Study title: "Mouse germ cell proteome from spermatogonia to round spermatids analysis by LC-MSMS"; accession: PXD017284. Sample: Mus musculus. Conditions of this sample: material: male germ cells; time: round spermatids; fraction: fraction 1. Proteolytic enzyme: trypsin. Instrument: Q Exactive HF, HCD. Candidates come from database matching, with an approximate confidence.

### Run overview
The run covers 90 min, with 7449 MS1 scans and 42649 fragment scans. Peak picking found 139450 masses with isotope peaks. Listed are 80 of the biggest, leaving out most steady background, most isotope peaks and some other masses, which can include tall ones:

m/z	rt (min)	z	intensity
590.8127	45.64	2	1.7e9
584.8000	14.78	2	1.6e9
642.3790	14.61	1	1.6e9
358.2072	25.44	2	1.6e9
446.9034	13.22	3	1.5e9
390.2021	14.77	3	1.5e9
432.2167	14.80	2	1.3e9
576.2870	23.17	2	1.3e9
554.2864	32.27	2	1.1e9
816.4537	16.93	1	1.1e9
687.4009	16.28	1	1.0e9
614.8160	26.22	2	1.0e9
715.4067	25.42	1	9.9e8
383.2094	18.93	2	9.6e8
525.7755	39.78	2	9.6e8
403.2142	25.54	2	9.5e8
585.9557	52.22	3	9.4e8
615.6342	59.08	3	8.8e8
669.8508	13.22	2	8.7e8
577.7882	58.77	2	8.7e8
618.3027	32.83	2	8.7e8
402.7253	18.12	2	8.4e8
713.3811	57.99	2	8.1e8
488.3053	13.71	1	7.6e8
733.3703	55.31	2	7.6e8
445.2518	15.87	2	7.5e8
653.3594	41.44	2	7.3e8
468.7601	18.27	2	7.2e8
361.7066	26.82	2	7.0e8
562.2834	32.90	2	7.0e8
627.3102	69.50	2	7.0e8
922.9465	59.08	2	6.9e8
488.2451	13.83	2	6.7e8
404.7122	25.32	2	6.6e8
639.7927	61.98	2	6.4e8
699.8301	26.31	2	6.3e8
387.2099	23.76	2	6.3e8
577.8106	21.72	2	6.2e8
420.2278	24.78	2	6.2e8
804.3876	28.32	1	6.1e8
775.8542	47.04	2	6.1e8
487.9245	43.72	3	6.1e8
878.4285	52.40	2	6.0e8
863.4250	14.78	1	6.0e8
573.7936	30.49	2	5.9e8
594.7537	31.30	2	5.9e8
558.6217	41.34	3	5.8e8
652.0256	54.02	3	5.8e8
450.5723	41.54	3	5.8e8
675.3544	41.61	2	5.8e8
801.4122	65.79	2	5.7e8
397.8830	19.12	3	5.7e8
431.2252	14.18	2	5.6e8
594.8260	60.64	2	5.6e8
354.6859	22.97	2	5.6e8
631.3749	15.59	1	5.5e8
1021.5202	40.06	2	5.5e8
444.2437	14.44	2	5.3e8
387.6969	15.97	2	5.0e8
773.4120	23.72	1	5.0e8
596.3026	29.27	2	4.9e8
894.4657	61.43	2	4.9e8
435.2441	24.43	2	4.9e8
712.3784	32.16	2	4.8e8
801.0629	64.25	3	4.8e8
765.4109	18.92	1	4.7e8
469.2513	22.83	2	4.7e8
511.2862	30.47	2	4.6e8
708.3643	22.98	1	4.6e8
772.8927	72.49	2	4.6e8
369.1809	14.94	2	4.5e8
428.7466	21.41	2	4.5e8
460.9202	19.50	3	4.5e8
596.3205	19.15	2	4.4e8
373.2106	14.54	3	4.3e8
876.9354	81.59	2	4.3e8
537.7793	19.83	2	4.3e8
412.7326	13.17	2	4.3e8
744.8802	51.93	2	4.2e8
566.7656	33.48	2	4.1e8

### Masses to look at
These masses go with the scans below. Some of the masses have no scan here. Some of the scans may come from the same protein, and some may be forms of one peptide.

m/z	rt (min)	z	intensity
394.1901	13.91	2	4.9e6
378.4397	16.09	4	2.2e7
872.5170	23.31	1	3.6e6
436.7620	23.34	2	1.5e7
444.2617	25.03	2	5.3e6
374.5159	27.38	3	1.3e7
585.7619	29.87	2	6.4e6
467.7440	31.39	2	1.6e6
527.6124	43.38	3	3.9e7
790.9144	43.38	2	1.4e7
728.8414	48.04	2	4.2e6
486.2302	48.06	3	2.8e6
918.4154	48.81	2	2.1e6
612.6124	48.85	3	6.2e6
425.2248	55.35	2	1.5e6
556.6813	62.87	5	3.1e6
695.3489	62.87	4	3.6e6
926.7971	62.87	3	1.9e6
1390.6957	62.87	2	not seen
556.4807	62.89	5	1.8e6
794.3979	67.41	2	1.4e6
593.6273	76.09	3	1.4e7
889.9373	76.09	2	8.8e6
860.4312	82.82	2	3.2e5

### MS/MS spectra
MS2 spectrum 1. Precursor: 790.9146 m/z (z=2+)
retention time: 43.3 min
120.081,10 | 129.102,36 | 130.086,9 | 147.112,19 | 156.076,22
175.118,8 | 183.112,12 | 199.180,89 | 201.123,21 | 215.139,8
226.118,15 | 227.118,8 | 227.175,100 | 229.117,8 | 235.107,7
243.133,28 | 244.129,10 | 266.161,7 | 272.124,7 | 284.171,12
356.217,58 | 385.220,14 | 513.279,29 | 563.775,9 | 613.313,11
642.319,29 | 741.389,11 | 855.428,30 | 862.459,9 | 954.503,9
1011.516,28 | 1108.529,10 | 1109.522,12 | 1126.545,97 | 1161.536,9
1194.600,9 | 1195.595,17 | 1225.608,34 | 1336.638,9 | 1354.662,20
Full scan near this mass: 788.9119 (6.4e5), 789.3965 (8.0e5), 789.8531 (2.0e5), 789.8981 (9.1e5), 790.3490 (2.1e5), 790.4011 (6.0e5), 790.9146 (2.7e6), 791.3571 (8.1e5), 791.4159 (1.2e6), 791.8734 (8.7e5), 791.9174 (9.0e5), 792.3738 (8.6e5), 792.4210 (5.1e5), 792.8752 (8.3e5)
Suggested sequence: ILEVN(deam)GVNVEGATHK
Confidence in the match: secure
Fragment matches: y1 = 147.112, y2 = 284.171, y3 = 385.220, y5 = 513.279, y6 = 642.319, y7 = 741.389, y8 = 855.428, y9 = 954.503, y10 = 1011.516, y11 = 1126.545, y11^2+ = 563.775, y12 = 1225.608, y12^2+ = 613.313, y13 = 1354.662, b2 = 227.175, b3 = 356.217, y1-18 = 129.102, y1-17 = 130.086, y2-18 = 266.161, y11-18 = 1108.529, y11-17 = 1109.522, y13-18 = 1336.638, a2 = 199.180, int EV-28 = 201.123, int LE-28 = 215.139, int EV = 229.117, int LE = 243.133, int VN(deam)G = 272.124

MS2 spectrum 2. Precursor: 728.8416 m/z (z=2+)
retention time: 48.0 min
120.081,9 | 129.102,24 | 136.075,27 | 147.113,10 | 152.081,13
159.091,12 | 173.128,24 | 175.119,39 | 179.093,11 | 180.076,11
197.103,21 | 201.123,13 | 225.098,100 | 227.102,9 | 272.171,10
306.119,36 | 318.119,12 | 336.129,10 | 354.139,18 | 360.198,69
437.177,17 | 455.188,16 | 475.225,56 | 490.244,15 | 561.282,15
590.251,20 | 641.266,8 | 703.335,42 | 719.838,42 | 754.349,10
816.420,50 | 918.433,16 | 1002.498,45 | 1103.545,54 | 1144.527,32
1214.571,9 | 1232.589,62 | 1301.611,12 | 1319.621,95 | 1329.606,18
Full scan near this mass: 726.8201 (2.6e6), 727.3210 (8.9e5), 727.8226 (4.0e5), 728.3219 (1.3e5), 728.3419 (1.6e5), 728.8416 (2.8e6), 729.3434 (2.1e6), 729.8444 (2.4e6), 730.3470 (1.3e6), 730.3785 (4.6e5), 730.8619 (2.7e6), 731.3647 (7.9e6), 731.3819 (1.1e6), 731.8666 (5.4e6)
Suggested sequence: HSETWLLDDANR
Confidence in the match: secure
Fragment matches: y1 = 175.119, y3 = 360.198, y4 = 475.225, y5 = 590.251, y6 = 703.335, y7 = 816.420, y8 = 1002.498, y9 = 1103.545, y10 = 1232.589, y11 = 1319.621, b2 = 225.098, b3 = 354.139, b4 = 455.188, b5 = 641.266, b6 = 754.349, y10-18 = 1214.571, y11-18 = 1301.611, b3-18 = 336.129, b4-18 = 437.177, a2 = 197.103, prec-18^2+ = 719.838, immonium W = 159.091

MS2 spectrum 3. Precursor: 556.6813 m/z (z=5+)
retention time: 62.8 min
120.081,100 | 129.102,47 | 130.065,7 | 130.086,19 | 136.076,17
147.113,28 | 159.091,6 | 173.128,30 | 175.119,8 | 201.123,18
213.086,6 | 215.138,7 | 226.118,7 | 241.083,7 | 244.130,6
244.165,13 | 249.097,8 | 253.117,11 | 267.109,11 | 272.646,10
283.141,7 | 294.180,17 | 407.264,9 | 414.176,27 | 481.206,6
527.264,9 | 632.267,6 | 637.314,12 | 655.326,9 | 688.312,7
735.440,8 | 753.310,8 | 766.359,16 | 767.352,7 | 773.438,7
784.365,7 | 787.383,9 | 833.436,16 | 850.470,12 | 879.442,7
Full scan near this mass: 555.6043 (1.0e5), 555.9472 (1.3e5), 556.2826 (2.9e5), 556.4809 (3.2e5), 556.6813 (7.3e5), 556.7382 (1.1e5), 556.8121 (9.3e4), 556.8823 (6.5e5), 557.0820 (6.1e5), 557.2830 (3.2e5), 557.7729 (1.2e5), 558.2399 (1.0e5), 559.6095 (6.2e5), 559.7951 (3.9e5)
Suggested sequence: FEHLQEETVTDKDLDKDSLQLFK as its M+1 isotope
Confidence in the match: probable
Fragment matches: y1 = 147.113, y2 = 294.180, y3 = 407.264, y6 = 735.440, y7 = 850.470, y14^2+ = 833.436, b3 = 414.176, b4 = 527.264, b5 = 655.326, b6 = 784.365, y1-18 = 129.102, y1-17 = 130.086, b5-18 = 637.314, b6-18 = 766.359, int TV-28 = 173.128, int TV = 201.123, int DK = 244.130, int EH-18 = 249.097, int EH = 267.109, immonium F = 120.081

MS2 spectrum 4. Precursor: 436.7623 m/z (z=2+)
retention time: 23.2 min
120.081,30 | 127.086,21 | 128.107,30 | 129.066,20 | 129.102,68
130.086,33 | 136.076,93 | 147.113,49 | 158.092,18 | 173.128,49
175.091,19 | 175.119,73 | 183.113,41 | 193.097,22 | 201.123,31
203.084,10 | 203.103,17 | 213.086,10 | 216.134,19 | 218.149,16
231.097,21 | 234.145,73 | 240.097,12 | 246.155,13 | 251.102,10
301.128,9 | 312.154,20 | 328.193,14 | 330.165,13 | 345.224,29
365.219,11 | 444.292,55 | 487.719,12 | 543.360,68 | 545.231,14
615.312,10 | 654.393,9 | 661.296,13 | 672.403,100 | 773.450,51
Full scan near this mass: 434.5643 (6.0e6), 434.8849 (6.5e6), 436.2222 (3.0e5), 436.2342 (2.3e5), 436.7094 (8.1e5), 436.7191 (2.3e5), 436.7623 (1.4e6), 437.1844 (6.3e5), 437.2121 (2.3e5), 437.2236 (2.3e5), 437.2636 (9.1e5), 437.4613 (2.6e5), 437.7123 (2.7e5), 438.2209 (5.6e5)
Suggested sequence: VTEVVVAR
Confidence in the match: secure
Fragment matches: y1 = 175.119, y2 = 246.155, y3 = 345.224, y4 = 444.292, y5 = 543.360, y6 = 672.403, y7 = 773.450, b2 = 201.123, b3 = 330.165, y1-17 = 158.092, y6-18 = 654.393, b2-18 = 183.113, b3-18 = 312.154, a2 = 173.128, int TE-28 = 203.103, int TE-18 = 213.086, int TE = 231.097

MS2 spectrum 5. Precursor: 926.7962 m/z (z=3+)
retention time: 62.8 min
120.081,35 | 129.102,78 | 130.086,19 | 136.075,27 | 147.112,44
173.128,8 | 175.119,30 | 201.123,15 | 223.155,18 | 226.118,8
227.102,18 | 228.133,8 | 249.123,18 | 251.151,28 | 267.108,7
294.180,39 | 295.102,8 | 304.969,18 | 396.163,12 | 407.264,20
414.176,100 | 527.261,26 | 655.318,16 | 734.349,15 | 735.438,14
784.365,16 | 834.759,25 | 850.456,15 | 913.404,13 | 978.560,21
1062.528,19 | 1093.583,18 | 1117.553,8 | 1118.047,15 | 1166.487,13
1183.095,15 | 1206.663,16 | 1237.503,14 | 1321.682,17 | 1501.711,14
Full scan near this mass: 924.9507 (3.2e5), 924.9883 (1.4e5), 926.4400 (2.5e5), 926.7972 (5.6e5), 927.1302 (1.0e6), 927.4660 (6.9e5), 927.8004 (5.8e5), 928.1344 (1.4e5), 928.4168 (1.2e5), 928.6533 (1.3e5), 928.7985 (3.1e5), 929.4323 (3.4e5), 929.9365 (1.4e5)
Suggested sequence: FEHLQEETVTDKDLDKDSLQLFK
Confidence in the match: secure
Fragment matches: y1 = 147.112, y2 = 294.180, y3 = 407.264, y6 = 735.438, y7 = 850.456, y8 = 978.560, y9 = 1093.583, y10 = 1206.663, y11 = 1321.682, y18^2+ = 1062.528, y20^2+ = 1183.095, y21^3+ = 834.759, b3 = 414.176, b4 = 527.261, b5 = 655.318, b6 = 784.365, b7 = 913.404, y1-18 = 129.102, y1-17 = 130.086, y19-18^2+ = 1117.553, y19-17^2+ = 1118.047, b3-18 = 396.163, a2 = 249.123, int TV-28 = 173.128, int TV = 201.123, int HL-28 = 223.155, int HL = 251.151, int EH = 267.108, immonium F = 120.081

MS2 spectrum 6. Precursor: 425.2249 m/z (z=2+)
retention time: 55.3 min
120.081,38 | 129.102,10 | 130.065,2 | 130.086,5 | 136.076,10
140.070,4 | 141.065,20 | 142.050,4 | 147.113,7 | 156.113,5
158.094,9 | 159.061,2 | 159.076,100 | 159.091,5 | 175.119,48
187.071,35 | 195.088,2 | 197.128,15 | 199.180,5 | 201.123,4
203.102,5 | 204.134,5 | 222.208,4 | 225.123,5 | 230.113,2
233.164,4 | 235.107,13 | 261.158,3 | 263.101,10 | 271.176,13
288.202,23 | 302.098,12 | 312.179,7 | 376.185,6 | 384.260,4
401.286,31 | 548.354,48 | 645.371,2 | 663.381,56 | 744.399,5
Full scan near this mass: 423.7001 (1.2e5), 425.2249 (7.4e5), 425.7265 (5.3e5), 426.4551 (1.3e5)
Suggested sequence: DADFLLR
Confidence in the match: probable
Fragment matches: y1 = 175.119, y2 = 288.202, y3 = 401.286, y4 = 548.354, y5 = 663.381, b2 = 187.071, b3 = 302.098, y1-17 = 158.094, y2-17 = 271.176, y3-17 = 384.260, y5-18 = 645.371, a2 = 159.076, int FL-28 = 233.164, int DF-28 = 235.107, int FL = 261.158, int DF = 263.101, int DFL = 376.185, immonium F = 120.081

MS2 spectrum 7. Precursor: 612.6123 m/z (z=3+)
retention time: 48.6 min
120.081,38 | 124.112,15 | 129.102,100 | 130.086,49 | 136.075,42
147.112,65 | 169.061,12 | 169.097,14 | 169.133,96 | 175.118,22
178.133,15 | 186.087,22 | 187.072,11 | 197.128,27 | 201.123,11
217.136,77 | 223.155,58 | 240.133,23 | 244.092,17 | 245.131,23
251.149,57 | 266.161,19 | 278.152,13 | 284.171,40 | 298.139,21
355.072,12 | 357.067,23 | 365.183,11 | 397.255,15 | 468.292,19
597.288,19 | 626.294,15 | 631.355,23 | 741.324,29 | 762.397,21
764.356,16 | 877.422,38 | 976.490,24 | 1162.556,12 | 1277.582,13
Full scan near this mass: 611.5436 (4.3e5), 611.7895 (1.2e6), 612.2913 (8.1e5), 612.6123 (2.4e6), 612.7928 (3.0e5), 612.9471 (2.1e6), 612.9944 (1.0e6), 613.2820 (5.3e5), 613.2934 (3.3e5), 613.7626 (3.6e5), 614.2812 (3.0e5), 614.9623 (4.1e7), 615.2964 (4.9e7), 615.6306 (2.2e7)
Suggested sequence: IMANEDGEVDMYALHK
Confidence in the match: secure
Fragment matches: y1 = 147.112, y2 = 284.171, y3 = 397.255, y4 = 468.292, y5 = 631.355, y6 = 762.397, y7 = 877.422, y8 = 976.490, y10 = 1162.556, y11 = 1277.582, b2 = 245.131, y1-18 = 129.102, y1-17 = 130.086, y2-18 = 266.161, a2 = 217.136, immonium Y = 136.075

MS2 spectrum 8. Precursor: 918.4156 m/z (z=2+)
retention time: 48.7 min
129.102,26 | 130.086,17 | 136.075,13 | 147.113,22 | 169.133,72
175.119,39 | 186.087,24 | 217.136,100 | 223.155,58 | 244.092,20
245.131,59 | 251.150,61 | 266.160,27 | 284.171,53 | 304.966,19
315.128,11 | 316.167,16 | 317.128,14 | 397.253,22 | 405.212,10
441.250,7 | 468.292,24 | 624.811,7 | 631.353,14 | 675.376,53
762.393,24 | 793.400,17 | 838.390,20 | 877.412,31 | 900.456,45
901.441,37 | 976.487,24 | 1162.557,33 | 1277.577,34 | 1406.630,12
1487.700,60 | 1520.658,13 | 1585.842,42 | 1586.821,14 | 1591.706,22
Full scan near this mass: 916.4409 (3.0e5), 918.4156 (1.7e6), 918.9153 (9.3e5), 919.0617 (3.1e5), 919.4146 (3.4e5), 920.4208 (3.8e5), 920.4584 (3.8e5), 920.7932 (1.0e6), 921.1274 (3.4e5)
Same neutral mass as scan 7, in a different charge state and at about the same time. The peaks in common include scan 7's y3, y4, y5, y6, y7, y8, y10 and y11.
Suggested sequence: IMANEDGEVDMYALHK
Confidence in the match: secure
Fragment matches: y1 = 147.113, y2 = 284.171, y3 = 397.253, y4 = 468.292, y5 = 631.353, y6 = 762.393, y7 = 877.412, y8 = 976.487, y10 = 1162.557, y11 = 1277.577, y12 = 1406.630, y13 = 1520.658, y14 = 1591.706, b2 = 245.131, b3 = 316.167, y1-18 = 129.102, y1-17 = 130.086, y2-18 = 266.160, a2 = 217.136, int AN = 186.087, int LH-28 = 223.155, int NE = 244.092, int LH = 251.150, int ANE = 315.128, int MAN = 317.128, immonium Y = 136.075

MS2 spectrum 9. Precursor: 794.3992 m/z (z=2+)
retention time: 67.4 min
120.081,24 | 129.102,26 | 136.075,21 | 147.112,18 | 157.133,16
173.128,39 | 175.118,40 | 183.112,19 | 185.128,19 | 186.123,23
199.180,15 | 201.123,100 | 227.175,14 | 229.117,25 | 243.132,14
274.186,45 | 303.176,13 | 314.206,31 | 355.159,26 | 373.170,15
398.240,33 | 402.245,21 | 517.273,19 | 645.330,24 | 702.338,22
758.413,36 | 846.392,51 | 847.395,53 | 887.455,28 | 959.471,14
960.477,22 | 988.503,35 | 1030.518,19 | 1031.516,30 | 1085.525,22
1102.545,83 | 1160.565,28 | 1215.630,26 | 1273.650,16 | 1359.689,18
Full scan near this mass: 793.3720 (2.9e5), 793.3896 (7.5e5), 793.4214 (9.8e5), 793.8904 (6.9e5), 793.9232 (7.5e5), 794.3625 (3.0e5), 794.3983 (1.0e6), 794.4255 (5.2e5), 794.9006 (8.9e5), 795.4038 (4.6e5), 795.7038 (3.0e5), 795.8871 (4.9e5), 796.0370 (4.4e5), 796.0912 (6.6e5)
Suggested sequence: N(deam)LGSINTELQDVQR
Confidence in the match: secure
Fragment matches: y1 = 175.118, y2 = 303.176, y3 = 402.245, y4 = 517.273, y5 = 645.330, y6 = 758.413, y7 = 887.455, y8 = 988.503, y9 = 1102.545, y10 = 1215.630, y12 = 1359.689, b2 = 229.117, b4 = 373.170, y9-17 = 1085.525, b4-18 = 355.159, a2 = 201.123, int EL = 243.132

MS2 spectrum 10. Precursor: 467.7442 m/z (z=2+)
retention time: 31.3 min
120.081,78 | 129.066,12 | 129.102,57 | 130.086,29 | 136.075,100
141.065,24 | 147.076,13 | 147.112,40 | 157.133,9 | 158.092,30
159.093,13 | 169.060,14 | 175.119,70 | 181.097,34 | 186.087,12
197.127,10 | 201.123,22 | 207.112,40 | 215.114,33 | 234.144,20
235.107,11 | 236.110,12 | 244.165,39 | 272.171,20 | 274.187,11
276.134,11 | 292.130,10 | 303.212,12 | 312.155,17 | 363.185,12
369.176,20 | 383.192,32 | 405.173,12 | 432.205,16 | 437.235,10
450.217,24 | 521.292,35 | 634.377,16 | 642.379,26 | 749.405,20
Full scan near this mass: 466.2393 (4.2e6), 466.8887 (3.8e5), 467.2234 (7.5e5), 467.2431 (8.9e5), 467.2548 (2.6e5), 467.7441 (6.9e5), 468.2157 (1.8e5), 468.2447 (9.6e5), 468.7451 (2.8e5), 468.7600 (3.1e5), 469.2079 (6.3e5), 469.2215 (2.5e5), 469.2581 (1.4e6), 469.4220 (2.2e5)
Suggested sequence: ANN(deam)LSSLSK
Confidence in the match: secure
Fragment matches: y1 = 147.112, y2 = 234.144, y5 = 521.292, y6 = 634.377, y7 = 749.405, b2 = 186.087, y1-18 = 129.102, y1-17 = 130.086, b2-17 = 169.060, a2 = 158.092

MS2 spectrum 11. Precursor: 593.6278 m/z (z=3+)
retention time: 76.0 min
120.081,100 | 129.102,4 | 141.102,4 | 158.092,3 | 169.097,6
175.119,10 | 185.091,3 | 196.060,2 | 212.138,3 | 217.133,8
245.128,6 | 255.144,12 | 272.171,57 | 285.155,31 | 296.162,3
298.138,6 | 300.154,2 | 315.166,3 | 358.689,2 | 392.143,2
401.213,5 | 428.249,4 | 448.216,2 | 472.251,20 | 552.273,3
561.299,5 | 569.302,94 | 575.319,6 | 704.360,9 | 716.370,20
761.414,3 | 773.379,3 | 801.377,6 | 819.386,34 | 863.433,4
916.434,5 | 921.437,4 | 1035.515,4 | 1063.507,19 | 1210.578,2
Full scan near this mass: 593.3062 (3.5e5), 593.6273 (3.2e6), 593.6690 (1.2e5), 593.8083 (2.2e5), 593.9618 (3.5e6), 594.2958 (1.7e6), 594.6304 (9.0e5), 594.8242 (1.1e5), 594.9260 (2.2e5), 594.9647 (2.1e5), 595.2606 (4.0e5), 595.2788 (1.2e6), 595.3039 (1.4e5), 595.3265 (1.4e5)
Suggested sequence: KGELFEDPFFPAEPR
Confidence in the match: secure
Fragment matches: y1 = 175.119, y2 = 272.171, y3 = 401.213, y4 = 472.251, y5 = 569.302, y5^2+ = 285.155, y6 = 716.370, y6^2+ = 358.689, y7 = 863.433, b3 = 315.166, b4 = 428.249, b5 = 575.319, b6 = 704.360, b7 = 819.386, b8 = 916.434, b9 = 1063.507, b10 = 1210.578, y1-17 = 158.092, y2-17 = 255.144, y5-17 = 552.273, b2-17 = 169.097, b3-17 = 298.138, b7-18 = 801.377, a9 = 1035.515, int PF-28 = 217.133, int PF = 245.128, int GEL = 300.154, int FED = 392.143, immonium F = 120.081

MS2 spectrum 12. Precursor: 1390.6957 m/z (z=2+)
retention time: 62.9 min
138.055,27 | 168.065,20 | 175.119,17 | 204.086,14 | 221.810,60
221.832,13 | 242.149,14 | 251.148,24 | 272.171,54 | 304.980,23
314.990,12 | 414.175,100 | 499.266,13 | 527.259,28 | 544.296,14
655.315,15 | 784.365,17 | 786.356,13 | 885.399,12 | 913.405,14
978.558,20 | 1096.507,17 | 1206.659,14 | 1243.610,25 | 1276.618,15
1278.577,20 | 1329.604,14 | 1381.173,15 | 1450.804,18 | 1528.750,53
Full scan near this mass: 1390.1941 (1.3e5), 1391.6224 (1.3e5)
Suggested sequence: FEHLQEETVTDKDLDKDSLQLFK as its M+2 isotope
Confidence in the match: probable
Fragment matches: y8 = 978.558, y10 = 1206.659, b3 = 414.175, b4 = 527.259, b5 = 655.315, b6 = 784.365, b7 = 913.405, b11 = 1329.604, b9-17 = 1096.507, a4 = 499.266, prec-17^2+ = 1381.173

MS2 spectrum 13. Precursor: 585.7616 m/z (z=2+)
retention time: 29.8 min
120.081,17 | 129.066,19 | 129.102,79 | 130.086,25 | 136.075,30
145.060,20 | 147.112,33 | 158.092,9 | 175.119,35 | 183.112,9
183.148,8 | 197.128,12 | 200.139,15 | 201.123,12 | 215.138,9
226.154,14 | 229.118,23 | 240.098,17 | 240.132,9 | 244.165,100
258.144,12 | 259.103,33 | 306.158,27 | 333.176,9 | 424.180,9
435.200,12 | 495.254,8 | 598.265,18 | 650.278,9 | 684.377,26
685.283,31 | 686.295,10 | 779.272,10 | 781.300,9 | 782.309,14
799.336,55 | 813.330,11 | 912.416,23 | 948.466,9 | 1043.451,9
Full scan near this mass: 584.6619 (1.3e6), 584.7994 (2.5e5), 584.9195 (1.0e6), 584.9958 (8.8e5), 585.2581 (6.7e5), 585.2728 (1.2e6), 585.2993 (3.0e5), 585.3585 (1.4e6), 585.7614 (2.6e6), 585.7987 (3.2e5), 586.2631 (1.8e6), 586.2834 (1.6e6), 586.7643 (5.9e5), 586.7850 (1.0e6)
Suggested sequence: SGNLNSYEMR
Confidence in the match: secure
Fragment matches: y1 = 175.119, y2 = 306.158, y3 = 435.200, y4 = 598.265, y6 = 799.336, y7 = 912.416, b2 = 145.060, b3 = 259.103, y1-17 = 158.092, y6-17 = 782.309, immonium Y = 136.075

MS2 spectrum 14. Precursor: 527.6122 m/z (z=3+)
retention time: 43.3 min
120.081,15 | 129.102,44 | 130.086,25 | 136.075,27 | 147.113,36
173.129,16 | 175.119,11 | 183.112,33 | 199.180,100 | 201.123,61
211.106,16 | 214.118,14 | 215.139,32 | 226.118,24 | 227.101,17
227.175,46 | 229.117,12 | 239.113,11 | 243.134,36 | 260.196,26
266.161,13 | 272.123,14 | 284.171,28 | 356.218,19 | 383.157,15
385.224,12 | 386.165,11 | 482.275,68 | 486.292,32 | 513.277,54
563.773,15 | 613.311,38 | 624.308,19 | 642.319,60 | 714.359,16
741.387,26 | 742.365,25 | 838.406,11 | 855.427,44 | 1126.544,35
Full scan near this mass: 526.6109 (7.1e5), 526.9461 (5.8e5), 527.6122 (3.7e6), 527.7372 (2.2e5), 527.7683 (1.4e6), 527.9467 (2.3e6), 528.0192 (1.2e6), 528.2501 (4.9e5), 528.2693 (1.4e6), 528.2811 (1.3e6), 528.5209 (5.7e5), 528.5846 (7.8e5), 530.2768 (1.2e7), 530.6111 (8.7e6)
The same neutral mass as scan 1, at another charge and at about the same time. Shared peaks include that scan's y2, y5, y6, y7, y8, y11, y11^2+ and y12^2+.
Suggested sequence: ILEVN(deam)GVNVEGATHK
Confidence in the match: probable
Fragment matches: y1 = 147.113, y2 = 284.171, y5 = 513.277, y6 = 642.319, y7 = 741.387, y8 = 855.427, y11 = 1126.544, y11^2+ = 563.773, y12^2+ = 613.311, b2 = 227.175, b3 = 356.218, y1-18 = 129.102, y1-17 = 130.086, y2-18 = 266.161, y6-18 = 624.308, y8-17 = 838.406, a2 = 199.180, int EV-28 = 201.123, int EV-18 = 211.106, int VN = 214.118, int LE-28 = 215.139, int EV = 229.117, int TH = 239.113, int LE = 243.134, int VN(deam)G = 272.123, int N(deam)GVN = 386.165

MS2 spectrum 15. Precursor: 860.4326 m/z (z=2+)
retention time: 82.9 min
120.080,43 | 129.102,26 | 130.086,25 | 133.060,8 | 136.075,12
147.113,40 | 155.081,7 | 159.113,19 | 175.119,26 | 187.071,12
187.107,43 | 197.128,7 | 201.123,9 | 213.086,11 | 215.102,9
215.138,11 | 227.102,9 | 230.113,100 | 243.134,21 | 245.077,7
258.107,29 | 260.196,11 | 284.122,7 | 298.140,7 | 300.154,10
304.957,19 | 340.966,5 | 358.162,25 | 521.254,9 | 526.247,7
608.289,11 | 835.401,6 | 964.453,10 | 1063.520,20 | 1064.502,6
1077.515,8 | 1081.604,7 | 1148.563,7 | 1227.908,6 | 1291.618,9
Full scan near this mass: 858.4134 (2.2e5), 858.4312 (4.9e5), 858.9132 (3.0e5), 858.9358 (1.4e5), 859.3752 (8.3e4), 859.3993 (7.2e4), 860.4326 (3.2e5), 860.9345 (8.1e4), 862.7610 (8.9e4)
Suggested sequence: SVLEDIVENISGESTK
Confidence in the match: secure
Fragment matches: y1 = 147.113, y5 = 521.254, y6 = 608.289, y8 = 835.401, y9 = 964.453, y10 = 1063.520, y12 = 1291.618, b2 = 187.107, y1-18 = 129.102, y1-17 = 130.086, b5-18 = 526.247, a2 = 159.113, int LED = 358.162

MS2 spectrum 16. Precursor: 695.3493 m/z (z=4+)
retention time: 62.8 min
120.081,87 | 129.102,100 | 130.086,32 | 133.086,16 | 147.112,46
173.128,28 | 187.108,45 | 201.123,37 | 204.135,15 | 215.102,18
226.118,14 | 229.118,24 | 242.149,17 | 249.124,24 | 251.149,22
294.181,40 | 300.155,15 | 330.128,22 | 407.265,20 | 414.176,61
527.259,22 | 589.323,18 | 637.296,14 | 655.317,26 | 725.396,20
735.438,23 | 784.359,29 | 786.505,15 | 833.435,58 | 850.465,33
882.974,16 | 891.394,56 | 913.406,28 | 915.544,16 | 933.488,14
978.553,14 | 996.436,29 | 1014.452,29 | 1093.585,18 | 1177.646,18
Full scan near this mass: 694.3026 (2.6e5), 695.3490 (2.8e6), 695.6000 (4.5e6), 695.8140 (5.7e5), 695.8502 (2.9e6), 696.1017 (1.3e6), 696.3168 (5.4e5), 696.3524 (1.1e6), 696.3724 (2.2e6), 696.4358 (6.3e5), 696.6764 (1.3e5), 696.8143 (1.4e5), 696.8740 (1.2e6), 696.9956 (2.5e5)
The same neutral mass as scan 5, at another charge and at about the same time. Shared peaks include scan 5's b7, y1, y2, y3, y6, y7, y8 and y9.
Suggested sequence: FEHLQEETVTDKDLDKDSLQLFK
Confidence in the match: secure
Fragment matches: y1 = 147.112, y2 = 294.181, y3 = 407.265, y3^2+ = 204.135, y6 = 735.438, y7 = 850.465, y8 = 978.553, y9 = 1093.585, y12^2+ = 725.396, y14^2+ = 833.435, y15^2+ = 882.974, y16^2+ = 933.488, b3 = 414.176, b4 = 527.259, b5 = 655.317, b6 = 784.359, b7 = 913.406, b8 = 1014.452, y1-18 = 129.102, y1-17 = 130.086, b8-18 = 996.436, a2 = 249.124, int TV-28 = 173.128, int TV = 201.123, int DL = 229.118, int LQ = 242.149, int HL = 251.149, immonium F = 120.081

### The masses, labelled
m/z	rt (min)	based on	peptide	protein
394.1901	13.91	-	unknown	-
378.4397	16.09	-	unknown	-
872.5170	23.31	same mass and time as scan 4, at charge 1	VTEVVVAR	Capn11
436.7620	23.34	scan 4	VTEVVVAR	Capn11
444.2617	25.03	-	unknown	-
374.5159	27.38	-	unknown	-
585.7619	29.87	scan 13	SGNLNSYEMR	Capn11
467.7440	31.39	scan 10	ANN(deam)LSSLSK	Sec22b
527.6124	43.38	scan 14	ILEVN(deam)GVNVEGATHK	Snx27
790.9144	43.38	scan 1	ILEVN(deam)GVNVEGATHK	Snx27
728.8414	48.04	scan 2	HSETWLLDDANR	Capn11
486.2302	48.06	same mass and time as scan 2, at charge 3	HSETWLLDDANR	Capn11
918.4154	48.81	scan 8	IMANEDGEVDMYALHK	Capn11
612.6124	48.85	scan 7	IMANEDGEVDMYALHK	Capn11
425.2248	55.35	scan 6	DADFLLR	Capn11
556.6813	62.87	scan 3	FEHLQEETVTDKDLDKDSLQLFK as its M+1 isotope	Capn11
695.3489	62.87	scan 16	FEHLQEETVTDKDLDKDSLQLFK	Capn11
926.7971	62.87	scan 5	FEHLQEETVTDKDLDKDSLQLFK	Capn11
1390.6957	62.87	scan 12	FEHLQEETVTDKDLDKDSLQLFK as its M+2 isotope	Capn11
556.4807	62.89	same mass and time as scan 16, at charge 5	FEHLQEETVTDKDLDKDSLQLFK	Capn11
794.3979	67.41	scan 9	N(deam)LGSINTELQDVQR	Sec22b
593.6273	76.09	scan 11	KGELFEDPFFPAEPR	Capn11
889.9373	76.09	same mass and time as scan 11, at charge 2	KGELFEDPFFPAEPR	Capn11
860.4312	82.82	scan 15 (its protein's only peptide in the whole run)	SVLEDIVENISGESTK	Xpo6 (rests on one peptide)

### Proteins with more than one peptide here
- Scans 2, 3, 4, 5, 6, 7, 8, 11, 12, 13 and 16: 7 peptides of Calpain-11 (Capn11, Q6J756). These scans cover residues 52-66, 507-513, 519-569, 633-642 and 656-663 of its 714 residues.
- Scans 9 and 10: 2 peptides of Vesicle-trafficking protein SEC22b (Sec22b, O08547). These scans cover residues 134-147 and 170-178 of its 215 residues.